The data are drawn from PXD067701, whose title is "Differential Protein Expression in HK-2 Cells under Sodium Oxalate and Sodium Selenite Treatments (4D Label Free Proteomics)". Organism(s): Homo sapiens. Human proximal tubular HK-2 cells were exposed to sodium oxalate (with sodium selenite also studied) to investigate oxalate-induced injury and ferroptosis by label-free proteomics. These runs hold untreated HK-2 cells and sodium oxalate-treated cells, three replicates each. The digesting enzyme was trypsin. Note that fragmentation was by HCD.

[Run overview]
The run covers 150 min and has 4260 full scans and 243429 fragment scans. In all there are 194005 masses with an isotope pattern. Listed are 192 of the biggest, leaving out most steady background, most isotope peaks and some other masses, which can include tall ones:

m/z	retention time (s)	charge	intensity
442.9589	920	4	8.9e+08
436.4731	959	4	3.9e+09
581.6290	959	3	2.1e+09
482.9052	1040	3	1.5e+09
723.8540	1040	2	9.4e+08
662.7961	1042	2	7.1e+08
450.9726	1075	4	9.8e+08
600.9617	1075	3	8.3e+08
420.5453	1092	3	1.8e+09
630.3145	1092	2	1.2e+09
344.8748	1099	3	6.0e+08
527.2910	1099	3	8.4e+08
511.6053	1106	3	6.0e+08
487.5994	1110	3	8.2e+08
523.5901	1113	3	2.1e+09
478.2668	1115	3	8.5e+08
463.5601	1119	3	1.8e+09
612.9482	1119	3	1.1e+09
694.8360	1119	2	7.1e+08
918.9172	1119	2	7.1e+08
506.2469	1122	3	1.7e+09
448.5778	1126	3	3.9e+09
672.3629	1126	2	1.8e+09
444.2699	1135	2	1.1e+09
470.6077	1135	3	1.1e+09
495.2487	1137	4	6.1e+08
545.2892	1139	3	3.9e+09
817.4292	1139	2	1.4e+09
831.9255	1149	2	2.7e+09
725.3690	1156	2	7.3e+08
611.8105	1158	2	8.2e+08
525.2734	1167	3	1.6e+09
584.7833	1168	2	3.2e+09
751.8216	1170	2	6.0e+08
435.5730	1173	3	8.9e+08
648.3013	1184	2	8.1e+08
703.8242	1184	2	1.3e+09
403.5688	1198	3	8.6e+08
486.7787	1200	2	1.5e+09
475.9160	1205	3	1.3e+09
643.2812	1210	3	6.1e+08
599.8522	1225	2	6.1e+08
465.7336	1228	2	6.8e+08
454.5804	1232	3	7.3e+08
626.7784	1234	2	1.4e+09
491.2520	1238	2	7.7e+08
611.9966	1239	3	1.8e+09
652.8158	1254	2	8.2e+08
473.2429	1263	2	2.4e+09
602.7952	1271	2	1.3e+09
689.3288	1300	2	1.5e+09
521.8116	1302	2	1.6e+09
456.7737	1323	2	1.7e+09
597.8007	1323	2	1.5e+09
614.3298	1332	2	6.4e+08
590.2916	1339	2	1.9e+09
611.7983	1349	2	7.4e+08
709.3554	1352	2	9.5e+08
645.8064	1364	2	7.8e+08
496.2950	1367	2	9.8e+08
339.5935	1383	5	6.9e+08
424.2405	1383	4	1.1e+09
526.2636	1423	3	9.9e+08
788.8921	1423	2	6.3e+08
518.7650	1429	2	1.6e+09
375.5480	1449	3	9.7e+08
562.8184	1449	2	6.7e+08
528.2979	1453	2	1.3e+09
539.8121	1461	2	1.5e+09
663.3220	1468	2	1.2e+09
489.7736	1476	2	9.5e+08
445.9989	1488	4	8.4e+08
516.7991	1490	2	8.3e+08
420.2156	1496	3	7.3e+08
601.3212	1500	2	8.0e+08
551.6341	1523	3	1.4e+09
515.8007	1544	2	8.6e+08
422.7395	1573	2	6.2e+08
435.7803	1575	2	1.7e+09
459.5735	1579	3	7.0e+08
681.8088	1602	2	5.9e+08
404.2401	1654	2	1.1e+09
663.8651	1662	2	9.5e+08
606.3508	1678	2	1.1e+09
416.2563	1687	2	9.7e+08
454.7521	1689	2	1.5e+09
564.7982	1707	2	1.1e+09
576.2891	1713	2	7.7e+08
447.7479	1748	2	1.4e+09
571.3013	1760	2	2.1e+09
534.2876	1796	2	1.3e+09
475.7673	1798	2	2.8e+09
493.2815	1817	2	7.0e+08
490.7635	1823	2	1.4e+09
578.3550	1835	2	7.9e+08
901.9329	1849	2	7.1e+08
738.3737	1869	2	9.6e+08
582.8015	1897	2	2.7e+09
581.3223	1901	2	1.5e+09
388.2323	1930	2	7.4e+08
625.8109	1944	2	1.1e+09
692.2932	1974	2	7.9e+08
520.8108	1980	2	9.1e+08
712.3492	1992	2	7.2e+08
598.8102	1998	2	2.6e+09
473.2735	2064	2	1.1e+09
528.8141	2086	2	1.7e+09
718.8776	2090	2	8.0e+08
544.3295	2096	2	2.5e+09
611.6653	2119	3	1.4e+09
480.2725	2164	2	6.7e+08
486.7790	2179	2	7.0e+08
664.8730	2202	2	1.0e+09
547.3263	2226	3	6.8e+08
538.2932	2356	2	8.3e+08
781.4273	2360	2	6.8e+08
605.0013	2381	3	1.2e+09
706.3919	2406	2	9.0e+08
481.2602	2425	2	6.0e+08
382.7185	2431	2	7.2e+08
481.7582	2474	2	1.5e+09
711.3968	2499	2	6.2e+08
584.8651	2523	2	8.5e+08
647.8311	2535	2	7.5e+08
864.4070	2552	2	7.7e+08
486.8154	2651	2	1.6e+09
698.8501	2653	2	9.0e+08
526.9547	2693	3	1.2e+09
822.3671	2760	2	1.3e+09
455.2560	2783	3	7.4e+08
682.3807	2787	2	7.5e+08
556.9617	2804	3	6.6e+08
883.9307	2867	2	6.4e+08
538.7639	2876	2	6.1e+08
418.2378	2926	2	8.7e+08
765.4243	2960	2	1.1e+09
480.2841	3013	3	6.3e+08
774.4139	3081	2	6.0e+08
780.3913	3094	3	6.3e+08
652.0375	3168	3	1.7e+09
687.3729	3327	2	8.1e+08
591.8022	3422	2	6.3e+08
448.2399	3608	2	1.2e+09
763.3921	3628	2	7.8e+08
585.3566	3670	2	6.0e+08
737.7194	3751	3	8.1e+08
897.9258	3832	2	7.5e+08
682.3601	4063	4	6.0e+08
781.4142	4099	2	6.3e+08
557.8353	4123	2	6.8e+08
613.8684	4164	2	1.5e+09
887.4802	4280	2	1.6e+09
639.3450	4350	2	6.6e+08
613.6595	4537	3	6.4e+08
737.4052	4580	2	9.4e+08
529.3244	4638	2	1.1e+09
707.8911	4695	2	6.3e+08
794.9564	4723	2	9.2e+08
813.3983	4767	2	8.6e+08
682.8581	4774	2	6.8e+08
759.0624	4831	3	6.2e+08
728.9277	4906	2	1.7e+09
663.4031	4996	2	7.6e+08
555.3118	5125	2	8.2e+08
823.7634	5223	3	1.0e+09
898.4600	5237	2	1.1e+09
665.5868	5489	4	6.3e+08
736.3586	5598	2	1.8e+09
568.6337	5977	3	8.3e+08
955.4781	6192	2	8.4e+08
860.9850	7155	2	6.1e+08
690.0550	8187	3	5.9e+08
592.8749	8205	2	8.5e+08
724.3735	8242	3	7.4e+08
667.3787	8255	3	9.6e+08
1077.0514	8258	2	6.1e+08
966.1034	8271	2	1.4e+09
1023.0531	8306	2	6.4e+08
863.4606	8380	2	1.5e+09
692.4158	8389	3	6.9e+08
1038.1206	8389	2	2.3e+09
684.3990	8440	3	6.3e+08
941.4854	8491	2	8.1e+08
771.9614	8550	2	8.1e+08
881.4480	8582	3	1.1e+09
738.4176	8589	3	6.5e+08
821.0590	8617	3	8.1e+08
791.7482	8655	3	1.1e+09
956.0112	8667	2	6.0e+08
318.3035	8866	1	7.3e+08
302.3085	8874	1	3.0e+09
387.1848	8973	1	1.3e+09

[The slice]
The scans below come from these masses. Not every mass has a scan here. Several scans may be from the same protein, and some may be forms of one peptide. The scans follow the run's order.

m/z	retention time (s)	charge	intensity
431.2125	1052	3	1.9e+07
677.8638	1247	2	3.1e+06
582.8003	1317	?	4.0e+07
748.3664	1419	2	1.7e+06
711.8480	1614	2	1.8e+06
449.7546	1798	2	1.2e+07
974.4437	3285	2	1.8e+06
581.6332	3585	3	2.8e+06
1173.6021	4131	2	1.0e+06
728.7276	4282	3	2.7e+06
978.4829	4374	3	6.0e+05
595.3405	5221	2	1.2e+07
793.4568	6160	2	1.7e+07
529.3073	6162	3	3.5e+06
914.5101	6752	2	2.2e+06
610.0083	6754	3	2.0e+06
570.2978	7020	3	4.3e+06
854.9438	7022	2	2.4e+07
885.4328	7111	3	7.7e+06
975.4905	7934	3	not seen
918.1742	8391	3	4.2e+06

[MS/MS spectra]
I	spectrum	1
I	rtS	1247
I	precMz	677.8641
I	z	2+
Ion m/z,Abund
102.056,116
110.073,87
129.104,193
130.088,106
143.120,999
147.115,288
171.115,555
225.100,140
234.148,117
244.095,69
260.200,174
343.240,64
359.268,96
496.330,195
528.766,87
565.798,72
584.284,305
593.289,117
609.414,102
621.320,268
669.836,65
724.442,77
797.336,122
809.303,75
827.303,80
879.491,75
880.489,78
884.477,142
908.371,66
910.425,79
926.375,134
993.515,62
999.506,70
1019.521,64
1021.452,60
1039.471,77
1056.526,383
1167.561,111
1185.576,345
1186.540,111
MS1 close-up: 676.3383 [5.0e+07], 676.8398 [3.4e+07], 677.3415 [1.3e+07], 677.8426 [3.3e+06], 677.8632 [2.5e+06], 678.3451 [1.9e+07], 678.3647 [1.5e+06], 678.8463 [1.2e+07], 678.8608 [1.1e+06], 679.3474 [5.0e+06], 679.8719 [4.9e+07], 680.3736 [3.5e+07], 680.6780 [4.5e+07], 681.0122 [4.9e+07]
Peptide candidates: {"LPEDWDKQPVK": "35%"}
Peak identities:
| m/z | ion |
|---|---|
| 102.056 | imm E |
| 129.104 | y_1-H2O |
| 130.088 | y_1-NH3 |
| 147.115 | y_1 |
| 343.240 | y_3 |
| 621.320 | y_10 2+ |

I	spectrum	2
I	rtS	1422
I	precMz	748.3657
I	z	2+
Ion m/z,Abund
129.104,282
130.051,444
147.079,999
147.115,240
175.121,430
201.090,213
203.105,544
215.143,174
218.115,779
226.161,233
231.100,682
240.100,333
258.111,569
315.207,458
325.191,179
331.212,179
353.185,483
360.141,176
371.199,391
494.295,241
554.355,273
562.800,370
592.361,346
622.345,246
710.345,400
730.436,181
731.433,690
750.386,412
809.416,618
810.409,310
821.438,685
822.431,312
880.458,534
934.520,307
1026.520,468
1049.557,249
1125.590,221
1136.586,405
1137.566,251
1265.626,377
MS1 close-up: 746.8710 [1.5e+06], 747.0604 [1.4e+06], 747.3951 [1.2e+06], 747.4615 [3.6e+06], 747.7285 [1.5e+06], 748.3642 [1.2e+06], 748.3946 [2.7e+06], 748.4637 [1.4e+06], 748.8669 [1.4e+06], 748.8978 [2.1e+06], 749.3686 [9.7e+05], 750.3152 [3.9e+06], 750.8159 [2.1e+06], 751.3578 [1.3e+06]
Peptide candidates: {"TEESDLAQQYGVR": "99%"}
Peak identities:
| m/z | ion |
|---|---|
| 175.121 | y_1 |
| 203.105 | a_2 |
| 231.100 | b_2 |
| 331.212 | y_3 |
| 360.141 | b_3 |
| 622.345 | y_5 |
| 821.438 | y_7 |
| 934.520 | y_8 |
| 1049.557 | y_9 |
| 1136.586 | y_10 |
| 1265.626 | y_11 |

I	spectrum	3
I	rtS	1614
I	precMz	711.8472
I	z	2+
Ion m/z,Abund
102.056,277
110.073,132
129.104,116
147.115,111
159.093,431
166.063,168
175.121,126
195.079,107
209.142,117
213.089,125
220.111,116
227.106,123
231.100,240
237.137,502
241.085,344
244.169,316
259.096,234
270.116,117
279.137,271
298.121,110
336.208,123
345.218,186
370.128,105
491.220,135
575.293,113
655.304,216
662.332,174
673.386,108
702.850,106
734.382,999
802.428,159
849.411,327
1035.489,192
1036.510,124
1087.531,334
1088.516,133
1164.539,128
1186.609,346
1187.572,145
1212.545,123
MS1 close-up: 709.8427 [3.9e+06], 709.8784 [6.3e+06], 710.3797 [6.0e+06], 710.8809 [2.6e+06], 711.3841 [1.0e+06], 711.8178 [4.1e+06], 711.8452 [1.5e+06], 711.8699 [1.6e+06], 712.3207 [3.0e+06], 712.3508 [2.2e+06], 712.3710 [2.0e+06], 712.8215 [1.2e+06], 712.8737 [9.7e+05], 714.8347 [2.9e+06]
Peptide candidates: unknown

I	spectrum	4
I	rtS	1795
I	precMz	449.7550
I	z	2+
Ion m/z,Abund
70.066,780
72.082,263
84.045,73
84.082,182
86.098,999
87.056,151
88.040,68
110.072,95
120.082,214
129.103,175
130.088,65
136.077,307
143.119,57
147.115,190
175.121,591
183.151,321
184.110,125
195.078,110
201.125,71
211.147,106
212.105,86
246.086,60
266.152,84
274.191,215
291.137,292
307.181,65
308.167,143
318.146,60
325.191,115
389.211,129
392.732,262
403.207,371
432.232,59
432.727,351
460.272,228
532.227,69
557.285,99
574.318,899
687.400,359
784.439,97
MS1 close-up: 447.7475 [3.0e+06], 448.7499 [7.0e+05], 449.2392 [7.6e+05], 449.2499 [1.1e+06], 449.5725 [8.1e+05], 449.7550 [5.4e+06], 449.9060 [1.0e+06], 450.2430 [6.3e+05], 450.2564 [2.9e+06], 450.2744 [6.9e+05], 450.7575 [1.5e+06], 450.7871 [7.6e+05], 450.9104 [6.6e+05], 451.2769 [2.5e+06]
Peptide candidates: {"NPINWVR": "99%"}
Peak identities:
| m/z | ion |
|---|---|
| 70.066 | imm P |
| 72.082 | imm V |
| 86.098 | imm L/I |
| 87.056 | a_1 |
| 175.121 | y_1 |
| 183.151 | internal PI-CO |
| 184.110 | a_2 |
| 195.078 | b_2-NH3 |
| 211.147 | internal PI |
| 212.105 | b_2 |
| 274.191 | y_2 |
| 307.181 | b_3-H2O |
| 308.167 | b_3-NH3 |
| 325.191 | b_3 |
| 392.732 | y_6 2+ |
| 460.272 | y_3 |
| 557.285 | y_4-NH3 |
| 574.318 | y_4 |
| 687.400 | y_5 |

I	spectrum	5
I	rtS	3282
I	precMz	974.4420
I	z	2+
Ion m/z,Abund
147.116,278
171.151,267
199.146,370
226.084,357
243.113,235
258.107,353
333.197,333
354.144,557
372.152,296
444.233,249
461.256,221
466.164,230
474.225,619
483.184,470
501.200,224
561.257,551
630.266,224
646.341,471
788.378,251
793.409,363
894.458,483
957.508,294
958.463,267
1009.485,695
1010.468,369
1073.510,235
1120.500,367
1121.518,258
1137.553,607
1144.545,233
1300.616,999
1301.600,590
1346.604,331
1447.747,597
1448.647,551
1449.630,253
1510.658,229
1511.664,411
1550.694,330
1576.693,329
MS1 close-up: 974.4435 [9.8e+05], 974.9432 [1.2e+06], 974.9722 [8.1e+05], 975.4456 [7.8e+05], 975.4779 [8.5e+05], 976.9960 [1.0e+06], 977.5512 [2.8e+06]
Peptide candidates: {"ENQEFYQDTFGQQWK": "99%"}
Peak identities:
| m/z | ion |
|---|---|
| 147.116 | y_1 |
| 226.084 | b_2-H2O |
| 243.113 | internal NQ |
| 333.197 | y_2 |
| 354.144 | b_3-H2O |
| 372.152 | b_3 |
| 444.233 | y_3-NH3 |
| 461.256 | y_3 |
| 483.184 | b_4-H2O |
| 501.200 | b_4 |
| 630.266 | b_5-H2O |
| 646.341 | y_5 |
| 793.409 | y_6 |
| 894.458 | y_7 |
| 1009.485 | y_8 |
| 1137.553 | y_9 |
| 1300.616 | y_10 |

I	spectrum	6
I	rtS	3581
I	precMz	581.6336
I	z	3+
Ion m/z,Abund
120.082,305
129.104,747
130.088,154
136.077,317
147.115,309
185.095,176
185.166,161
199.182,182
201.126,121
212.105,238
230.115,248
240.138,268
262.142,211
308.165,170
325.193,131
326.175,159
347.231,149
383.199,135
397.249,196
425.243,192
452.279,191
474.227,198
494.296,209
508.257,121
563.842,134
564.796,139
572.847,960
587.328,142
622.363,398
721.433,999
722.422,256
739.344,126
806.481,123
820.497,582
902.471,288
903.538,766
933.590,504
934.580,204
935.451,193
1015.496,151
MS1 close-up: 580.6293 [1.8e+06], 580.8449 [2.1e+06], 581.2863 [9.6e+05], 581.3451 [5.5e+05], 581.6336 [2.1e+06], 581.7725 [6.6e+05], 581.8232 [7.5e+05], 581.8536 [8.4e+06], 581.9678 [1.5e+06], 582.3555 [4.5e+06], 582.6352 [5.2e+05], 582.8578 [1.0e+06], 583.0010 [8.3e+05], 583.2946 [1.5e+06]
Peptide candidates: {"EGLTDVILYHQPDDK": "90%"}
Peak identities:
| m/z | ion |
|---|---|
| 129.104 | y_1-H2O |
| 130.088 | y_1-NH3 |
| 136.077 | imm Y |
| 147.115 | y_1 |
| 262.142 | y_2 |
| 383.199 | b_4-H2O |
| 474.227 | y_4 |
| 508.257 | y_8 2+ |
| 564.796 | y_9 2+ |
| 739.344 | y_6 |
| 1015.496 | y_8 |

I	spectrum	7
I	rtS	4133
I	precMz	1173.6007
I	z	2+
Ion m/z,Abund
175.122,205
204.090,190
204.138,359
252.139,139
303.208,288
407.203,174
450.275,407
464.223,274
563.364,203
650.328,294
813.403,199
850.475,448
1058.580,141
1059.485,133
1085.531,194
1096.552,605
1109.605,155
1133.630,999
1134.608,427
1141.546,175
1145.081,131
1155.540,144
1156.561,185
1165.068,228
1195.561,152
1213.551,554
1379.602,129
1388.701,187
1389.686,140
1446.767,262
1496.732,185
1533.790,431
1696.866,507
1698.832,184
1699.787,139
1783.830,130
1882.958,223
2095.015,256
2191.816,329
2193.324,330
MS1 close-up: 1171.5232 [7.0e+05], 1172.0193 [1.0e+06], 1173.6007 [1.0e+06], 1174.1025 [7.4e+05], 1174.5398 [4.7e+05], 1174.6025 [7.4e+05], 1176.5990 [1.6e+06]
Peptide candidates: {"GPPPDSVYSGQQPSVGTEIFVGK": "99%"}
Peak identities:
| m/z | ion |
|---|---|
| 204.138 | y_2 |
| 252.139 | b_3 |
| 303.208 | y_3 |
| 450.275 | y_4 |
| 464.223 | b_5 |
| 563.364 | y_5 |
| 650.328 | b_7 |
| 850.475 | y_8 |
| 1096.552 | y_21 2+ |
| 1133.630 | y_11 |
| 1145.081 | y_22 2+ |
| 1165.068 | precursor-NH3 2+ |
| 1195.561 | b_12-H2O |
| 1213.551 | b_12 |
| 1379.602 | b_14-H2O |
| 1446.767 | y_14 |
| 1496.732 | b_15 |
| 1533.790 | y_15 |
| 1696.866 | y_16 |
| 1783.830 | b_18 |
| 1882.958 | y_18 |
| 2095.015 | y_20 |

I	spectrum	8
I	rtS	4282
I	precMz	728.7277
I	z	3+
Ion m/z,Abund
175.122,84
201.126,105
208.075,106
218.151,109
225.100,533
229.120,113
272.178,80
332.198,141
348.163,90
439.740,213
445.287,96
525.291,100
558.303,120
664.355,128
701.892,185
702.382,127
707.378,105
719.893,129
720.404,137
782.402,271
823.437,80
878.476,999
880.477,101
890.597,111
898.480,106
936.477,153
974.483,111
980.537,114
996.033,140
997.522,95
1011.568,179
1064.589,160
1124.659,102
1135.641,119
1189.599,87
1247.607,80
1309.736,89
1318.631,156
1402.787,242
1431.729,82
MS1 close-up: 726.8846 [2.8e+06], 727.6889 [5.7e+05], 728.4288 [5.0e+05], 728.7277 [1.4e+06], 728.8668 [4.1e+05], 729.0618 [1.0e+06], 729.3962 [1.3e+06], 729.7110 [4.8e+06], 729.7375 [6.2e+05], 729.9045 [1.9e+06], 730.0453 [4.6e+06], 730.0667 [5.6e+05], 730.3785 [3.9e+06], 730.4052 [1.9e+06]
Peptide candidates: {"SHPYSPLPGLASVPGHMALPR": "90%"}
Peak identities:
| m/z | ion |
|---|---|
| 175.122 | y_1 |
| 225.100 | b_2 |
| 272.178 | y_2 |
| 439.740 | y_8 2+ |
| 701.892 | y_14 2+ |
| 702.382 | b_14 2+ |
| 707.378 | y_6-NH3 |
| 782.402 | b_7 |
| 878.476 | y_8 |
| 936.477 | b_9 |
| 980.537 | y_19 2+ |
| 1064.589 | y_10 |
| 1189.599 | b_12-H2O |
| 1402.787 | y_14 |

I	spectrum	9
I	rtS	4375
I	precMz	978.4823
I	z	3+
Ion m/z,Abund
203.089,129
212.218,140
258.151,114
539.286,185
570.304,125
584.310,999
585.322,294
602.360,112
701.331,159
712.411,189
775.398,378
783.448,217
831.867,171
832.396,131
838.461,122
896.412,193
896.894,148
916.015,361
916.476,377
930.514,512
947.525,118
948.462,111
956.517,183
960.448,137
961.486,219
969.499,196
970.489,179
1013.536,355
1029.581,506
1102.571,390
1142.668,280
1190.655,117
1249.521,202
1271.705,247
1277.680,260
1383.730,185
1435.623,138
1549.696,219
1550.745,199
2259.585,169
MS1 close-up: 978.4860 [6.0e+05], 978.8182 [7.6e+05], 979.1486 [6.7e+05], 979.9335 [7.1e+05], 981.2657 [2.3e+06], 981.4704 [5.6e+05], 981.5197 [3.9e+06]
Peptide candidates: {"AMEEMN(+0.98)GKDLEGENIEIVFAKPPDQK": "75%"}
Peak identities:
| m/z | ion |
|---|---|
| 203.089 | b_2 |
| 258.151 | y_2-NH3 |
| 584.310 | y_5 |
| 712.411 | y_6 |
| 783.448 | y_7 |
| 831.867 | b_15 2+ |
| 930.514 | y_8 |
| 1029.581 | y_9 |
| 1142.668 | y_10 |
| 1249.521 | b_11 |
| 1271.705 | y_11 |

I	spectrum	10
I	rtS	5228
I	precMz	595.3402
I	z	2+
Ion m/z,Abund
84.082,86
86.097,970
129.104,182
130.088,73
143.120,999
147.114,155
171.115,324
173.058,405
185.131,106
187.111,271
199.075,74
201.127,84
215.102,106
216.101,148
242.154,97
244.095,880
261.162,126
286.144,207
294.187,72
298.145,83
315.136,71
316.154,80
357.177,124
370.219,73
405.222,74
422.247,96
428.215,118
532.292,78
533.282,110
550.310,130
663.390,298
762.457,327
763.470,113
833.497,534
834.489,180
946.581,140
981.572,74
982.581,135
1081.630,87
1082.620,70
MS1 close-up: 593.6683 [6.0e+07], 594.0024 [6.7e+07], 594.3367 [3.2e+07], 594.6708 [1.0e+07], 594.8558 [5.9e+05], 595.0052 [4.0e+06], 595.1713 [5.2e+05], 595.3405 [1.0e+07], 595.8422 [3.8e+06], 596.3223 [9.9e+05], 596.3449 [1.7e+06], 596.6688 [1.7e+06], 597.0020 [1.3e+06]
Peptide candidates: {"DGALAVLQQFK": "99%"}
Peak identities:
| m/z | ion |
|---|---|
| 84.082 | imm K-NH3 |
| 86.097 | imm L/I |
| 129.104 | y_1-H2O |
| 130.088 | y_1-NH3 |
| 143.120 | internal AV-CO |
| 147.114 | y_1 |
| 171.115 | internal AV |
| 173.058 | b_2 |
| 185.131 | internal AL |
| 216.101 | a_3 |
| 242.154 | internal LQ |
| 244.095 | b_3 |
| 294.187 | y_2 |
| 357.177 | b_4 |
| 405.222 | y_3-NH3 |
| 422.247 | y_3 |
| 428.215 | b_5 |
| 532.292 | y_4-H2O |
| 533.282 | y_4-NH3 |
| 550.310 | y_4 |
| 663.390 | y_5 |
| 762.457 | y_6 |
| 833.497 | y_7 |
| 946.581 | y_8 |

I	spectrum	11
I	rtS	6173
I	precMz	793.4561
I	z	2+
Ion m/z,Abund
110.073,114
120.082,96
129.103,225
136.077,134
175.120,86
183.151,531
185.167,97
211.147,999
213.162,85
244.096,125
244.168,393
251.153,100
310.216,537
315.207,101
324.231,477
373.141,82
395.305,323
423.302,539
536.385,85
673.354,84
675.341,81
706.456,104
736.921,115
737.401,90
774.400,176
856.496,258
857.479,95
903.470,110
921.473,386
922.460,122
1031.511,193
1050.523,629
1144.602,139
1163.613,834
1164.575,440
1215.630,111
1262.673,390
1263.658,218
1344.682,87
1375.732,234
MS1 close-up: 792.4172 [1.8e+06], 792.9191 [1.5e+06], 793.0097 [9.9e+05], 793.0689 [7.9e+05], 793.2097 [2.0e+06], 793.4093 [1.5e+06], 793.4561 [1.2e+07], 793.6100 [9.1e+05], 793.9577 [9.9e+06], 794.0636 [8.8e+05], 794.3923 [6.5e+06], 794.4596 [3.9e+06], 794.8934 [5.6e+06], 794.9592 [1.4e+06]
Peptide candidates: {"LPLVIEFTEQTAPK": "99%"}
Peak identities:
| m/z | ion |
|---|---|
| 120.082 | imm F |
| 129.103 | y_1-H2O |
| 183.151 | a_2 |
| 185.167 | internal LV-CO |
| 211.147 | b_2 |
| 213.162 | internal LV |
| 244.168 | y_2 |
| 310.216 | internal PLV |
| 315.207 | y_3 |
| 324.231 | b_3 |
| 395.305 | a_4 |
| 423.302 | b_4 |
| 536.385 | b_5 |
| 673.354 | y_6 |
| 736.921 | y_13 2+ |
| 774.400 | y_7 |
| 903.470 | y_8-H2O |
| 921.473 | y_8 |
| 1050.523 | y_9 |
| 1163.613 | y_10 |
| 1262.673 | y_11 |

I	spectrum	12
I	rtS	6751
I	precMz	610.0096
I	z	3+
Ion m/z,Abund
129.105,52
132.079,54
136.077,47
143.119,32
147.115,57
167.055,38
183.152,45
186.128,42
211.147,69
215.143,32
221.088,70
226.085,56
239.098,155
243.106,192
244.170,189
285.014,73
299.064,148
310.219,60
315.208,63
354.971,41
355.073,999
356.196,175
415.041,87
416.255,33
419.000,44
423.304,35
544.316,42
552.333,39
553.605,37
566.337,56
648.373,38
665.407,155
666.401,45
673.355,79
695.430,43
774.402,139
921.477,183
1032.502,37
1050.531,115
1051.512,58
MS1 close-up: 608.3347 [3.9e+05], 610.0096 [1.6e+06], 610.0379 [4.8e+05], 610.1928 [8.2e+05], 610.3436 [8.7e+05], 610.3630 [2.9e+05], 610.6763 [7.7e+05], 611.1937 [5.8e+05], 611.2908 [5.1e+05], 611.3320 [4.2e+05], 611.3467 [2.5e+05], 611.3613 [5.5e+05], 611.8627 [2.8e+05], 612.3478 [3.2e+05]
Compared with scan 11, this peptide measures about 242.11 Da heavier. Shared peaks include scan 11's y_2, y_3, y_6, y_7, y_8 and y_9. Shifted by that mass: that scan's b_3 to 566.337 (b_5 here), b_4 to 665.407 (b_6 here).
Peptide candidates: {"NQLPLVIEFTEQTAPK": "99%"}
Peak identities:
| m/z | ion |
|---|---|
| 129.105 | y_1-H2O |
| 147.115 | y_1 |
| 226.085 | b_2-NH3 |
| 244.170 | y_2 |
| 310.219 | internal PLV |
| 315.208 | y_3 |
| 356.196 | b_3 |
| 416.255 | y_4 |
| 423.304 | internal LPLV |
| 544.316 | y_5 |
| 566.337 | b_5 |
| 648.373 | b_6-NH3 |
| 665.407 | b_6 |
| 673.355 | y_6 |
| 774.402 | y_7 |
| 921.477 | y_8 |
| 1032.502 | y_9-H2O |
| 1050.531 | y_9 |

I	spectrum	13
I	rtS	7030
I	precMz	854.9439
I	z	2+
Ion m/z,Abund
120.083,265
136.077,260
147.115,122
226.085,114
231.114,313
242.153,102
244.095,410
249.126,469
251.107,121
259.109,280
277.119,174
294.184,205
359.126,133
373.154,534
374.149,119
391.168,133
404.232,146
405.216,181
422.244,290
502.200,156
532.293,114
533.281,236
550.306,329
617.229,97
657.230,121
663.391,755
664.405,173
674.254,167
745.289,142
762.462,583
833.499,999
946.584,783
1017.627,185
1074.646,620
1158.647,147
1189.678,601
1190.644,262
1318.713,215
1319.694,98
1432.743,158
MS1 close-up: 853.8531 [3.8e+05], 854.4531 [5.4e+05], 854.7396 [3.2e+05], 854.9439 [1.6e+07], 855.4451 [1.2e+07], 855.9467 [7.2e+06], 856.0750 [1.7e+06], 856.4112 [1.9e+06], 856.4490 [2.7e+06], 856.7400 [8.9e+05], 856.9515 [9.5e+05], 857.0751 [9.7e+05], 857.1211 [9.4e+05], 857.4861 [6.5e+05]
Compared with scan 10, the neutral mass is about 519.21 Da heavier. The peaks in common include that scan's y_1, y_2, y_3, y_4, y_5, y_6, y_7 and y_8.
Peptide candidates: {"EFNEDGALAVLQQFK": "99%"}
Peak identities:
| m/z | ion |
|---|---|
| 120.083 | imm F |
| 147.115 | y_1 |
| 226.085 | internal NE-H2O |
| 242.153 | internal LQ |
| 244.095 | internal NE |
| 249.126 | a_2 |
| 259.109 | b_2-H2O |
| 277.119 | b_2 |
| 294.184 | y_2 |
| 359.126 | internal NED |
| 373.154 | b_3-H2O |
| 391.168 | b_3 |
| 404.232 | y_3-H2O |
| 405.216 | y_3-NH3 |
| 422.244 | y_3 |
| 502.200 | b_4-H2O |
| 532.293 | y_4-H2O |
| 533.281 | y_4-NH3 |
| 550.306 | y_4 |
| 617.229 | b_5-H2O |
| 663.391 | y_5 |
| 674.254 | b_6-H2O |
| 745.289 | b_7-H2O |
| 762.462 | y_6 |
| 833.499 | y_7 |
| 946.584 | y_8 |
| 1017.627 | y_9 |
| 1074.646 | y_10 |
| 1189.678 | y_11 |
| 1318.713 | y_12 |
| 1432.743 | y_13 |

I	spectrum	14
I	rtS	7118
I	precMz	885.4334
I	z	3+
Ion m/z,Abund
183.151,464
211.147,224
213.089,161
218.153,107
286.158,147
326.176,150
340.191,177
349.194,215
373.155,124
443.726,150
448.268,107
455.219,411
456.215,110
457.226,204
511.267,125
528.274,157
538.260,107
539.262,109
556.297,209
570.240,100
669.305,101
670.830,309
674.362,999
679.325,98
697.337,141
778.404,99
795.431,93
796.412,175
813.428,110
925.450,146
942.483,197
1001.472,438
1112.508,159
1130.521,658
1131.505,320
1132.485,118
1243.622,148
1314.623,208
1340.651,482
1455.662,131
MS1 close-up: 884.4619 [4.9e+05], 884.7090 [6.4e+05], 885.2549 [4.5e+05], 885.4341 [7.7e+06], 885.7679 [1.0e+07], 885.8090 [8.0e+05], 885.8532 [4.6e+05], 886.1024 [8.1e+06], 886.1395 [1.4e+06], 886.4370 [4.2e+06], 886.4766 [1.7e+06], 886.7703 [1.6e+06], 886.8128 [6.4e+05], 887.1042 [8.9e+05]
Peptide candidates: {"VWGNVGTVEWADPIEDPDPEVMAK": "99%"}
Peak identities:
| m/z | ion |
|---|---|
| 183.151 | internal PI-CO |
| 211.147 | internal PI |
| 213.089 | internal DP |
| 218.153 | y_2 |
| 286.158 | b_2 |
| 326.176 | internal DPI |
| 340.191 | internal PIE |
| 349.194 | y_3 |
| 373.155 | internal WAD |
| 443.726 | y_8 2+ |
| 448.268 | y_4 |
| 455.219 | internal DPIE |
| 457.226 | b_4 |
| 538.260 | internal PDPEV |
| 539.262 | b_5-NH3 |
| 556.297 | b_5 |
| 670.830 | y_12 2+ |
| 674.362 | y_6 |
| 697.337 | b_7-NH3 |
| 795.431 | b_8-H2O |
| 796.412 | b_8-NH3 |
| 813.428 | b_8 |
| 925.450 | b_9-NH3 |
| 942.483 | b_9 |
| 1001.472 | y_9 |
| 1112.508 | y_10-H2O |
| 1130.521 | y_10 |
| 1314.623 | b_12 |
| 1340.651 | y_12 |

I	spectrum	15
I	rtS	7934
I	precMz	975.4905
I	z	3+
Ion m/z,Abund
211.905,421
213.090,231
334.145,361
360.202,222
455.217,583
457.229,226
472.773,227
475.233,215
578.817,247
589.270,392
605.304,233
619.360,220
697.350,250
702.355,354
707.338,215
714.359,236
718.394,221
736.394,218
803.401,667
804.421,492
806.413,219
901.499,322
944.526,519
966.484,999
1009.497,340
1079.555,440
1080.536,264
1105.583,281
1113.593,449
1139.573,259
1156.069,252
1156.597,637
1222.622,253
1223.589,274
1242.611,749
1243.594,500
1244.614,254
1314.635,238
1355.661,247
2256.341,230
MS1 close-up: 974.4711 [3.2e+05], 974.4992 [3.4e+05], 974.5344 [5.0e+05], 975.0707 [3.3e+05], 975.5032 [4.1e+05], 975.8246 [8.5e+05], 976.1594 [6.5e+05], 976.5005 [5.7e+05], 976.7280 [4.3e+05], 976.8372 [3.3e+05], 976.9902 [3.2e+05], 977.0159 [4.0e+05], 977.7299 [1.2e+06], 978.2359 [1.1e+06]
Peptide candidates: {"VWGNVGTVEWADPIEDPDPEVMAKVK(+43.01)": "20%", "VWGNVGTVEWADPIEDPDPEVMAK(+43.01)VK": "20%"}
Same sequence; the site is what is uncertain.
Peak identities (best match):
| m/z | ion |
|---|---|
| 472.773 | y_8 2+ |
| 578.817 | y_10 2+ |
| 619.360 | y_5 |
| 714.359 | b_7 |
| 944.526 | y_8 |
| 1139.573 | y_10-NH3 |
| 1156.597 | y_10 |
| 1314.635 | b_12 |

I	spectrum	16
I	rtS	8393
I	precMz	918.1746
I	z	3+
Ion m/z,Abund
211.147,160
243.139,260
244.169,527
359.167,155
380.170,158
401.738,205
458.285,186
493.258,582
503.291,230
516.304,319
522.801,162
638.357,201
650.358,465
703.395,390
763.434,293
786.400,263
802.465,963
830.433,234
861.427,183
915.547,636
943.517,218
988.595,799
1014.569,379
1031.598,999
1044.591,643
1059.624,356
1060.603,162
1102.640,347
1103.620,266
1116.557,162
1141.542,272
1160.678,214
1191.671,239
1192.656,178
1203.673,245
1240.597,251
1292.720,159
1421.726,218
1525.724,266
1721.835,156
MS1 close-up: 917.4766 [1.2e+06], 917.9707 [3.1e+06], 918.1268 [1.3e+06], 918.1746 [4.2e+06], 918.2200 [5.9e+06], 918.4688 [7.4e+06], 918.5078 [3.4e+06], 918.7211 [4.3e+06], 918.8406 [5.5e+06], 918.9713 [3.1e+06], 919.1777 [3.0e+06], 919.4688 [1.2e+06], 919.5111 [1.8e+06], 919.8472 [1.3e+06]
Peptide candidates: {"HNQLPLVIEFTEQTAPK(+43.01)IFGGEIK": "90%"}
Peak identities:
| m/z | ion |
|---|---|
| 211.147 | internal LP |
| 243.139 | y_5-H2O 2+ |
| 380.170 | b_3 |
| 401.738 | b_7 2+ |
| 458.285 | b_8 2+ |
| 493.258 | b_4 |
| 503.291 | y_5 |
| 516.304 | y_9 2+ |
| 522.801 | b_9 2+ |
| 638.357 | b_11-NH3 2+ |
| 650.358 | y_6 |
| 703.395 | b_6 |
| 763.434 | y_7 |
| 802.465 | b_7 |
| 915.547 | b_8 |
| 1014.569 | y_9-NH3 |
| 1031.598 | y_9 |
| 1044.591 | b_9 |
| 1102.640 | y_10 |
| 1191.671 | b_10 |
| 1203.673 | y_11 |
| 1292.720 | b_11 |

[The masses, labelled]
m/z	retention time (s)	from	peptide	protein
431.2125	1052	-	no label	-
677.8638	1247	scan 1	LPEDWDKQPVK (only a guess)	P4HB, if the peptide is right
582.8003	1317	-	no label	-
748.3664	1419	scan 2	TEESDLAQQYGVR	P4HB
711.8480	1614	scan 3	no label	-
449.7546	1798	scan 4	NPINWVR	MAIP1
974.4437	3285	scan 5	ENQEFYQDTFGQQWK	SYNCRIP
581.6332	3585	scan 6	EGLTDVILYHQPDDK	SYNCRIP
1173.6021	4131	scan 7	GPPPDSVYSGQQPSVGTEIFVGK	SYNCRIP
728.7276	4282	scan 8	SHPYSPLPGLASVPGHMALPR	FOSL2
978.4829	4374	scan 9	AMEEMN(+0.98)GKDLEGENIEIVFAKPPDQK (uncertain)	SYNCRIP, if the peptide is right
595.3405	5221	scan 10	DGALAVLQQFK	SYNCRIP
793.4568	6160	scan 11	LPLVIEFTEQTAPK	P4HB
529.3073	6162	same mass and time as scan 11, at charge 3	LPLVIEFTEQTAPK	P4HB
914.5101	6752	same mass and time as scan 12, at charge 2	NQLPLVIEFTEQTAPK	P4HB
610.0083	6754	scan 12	NQLPLVIEFTEQTAPK	P4HB
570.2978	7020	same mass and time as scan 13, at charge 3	EFNEDGALAVLQQFK	SYNCRIP
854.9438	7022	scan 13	EFNEDGALAVLQQFK	SYNCRIP
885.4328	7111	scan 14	VWGNVGTVEWADPIEDPDPEVMAK	SYNCRIP
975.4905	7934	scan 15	VWGNVGTVEWADPIEDPDPEVMAKVK(+43.01) (only a guess)	SYNCRIP, if the peptide is right
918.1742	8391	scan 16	HNQLPLVIEFTEQTAPK(+43.01)IFGGEIK	P4HB

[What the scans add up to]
- Scans 2, 11, 12 and 16: 4 peptides of Protein disulfide-isomerase (P4HB, P07237). These scans cover residues 85-97 and 231-254 of its 508 residues. Scan 1 may belong here too.
- Scans 5, 6, 7, 10, 13 and 14: 6 peptides of Heterogeneous nuclear ribonucleoprotein Q (SYNCRIP, O60506). These scans cover residues 67-81, 146-168, 268-282, 313-336 and 609-623 of its 623 residues. Scans 9 and 15 may belong here too.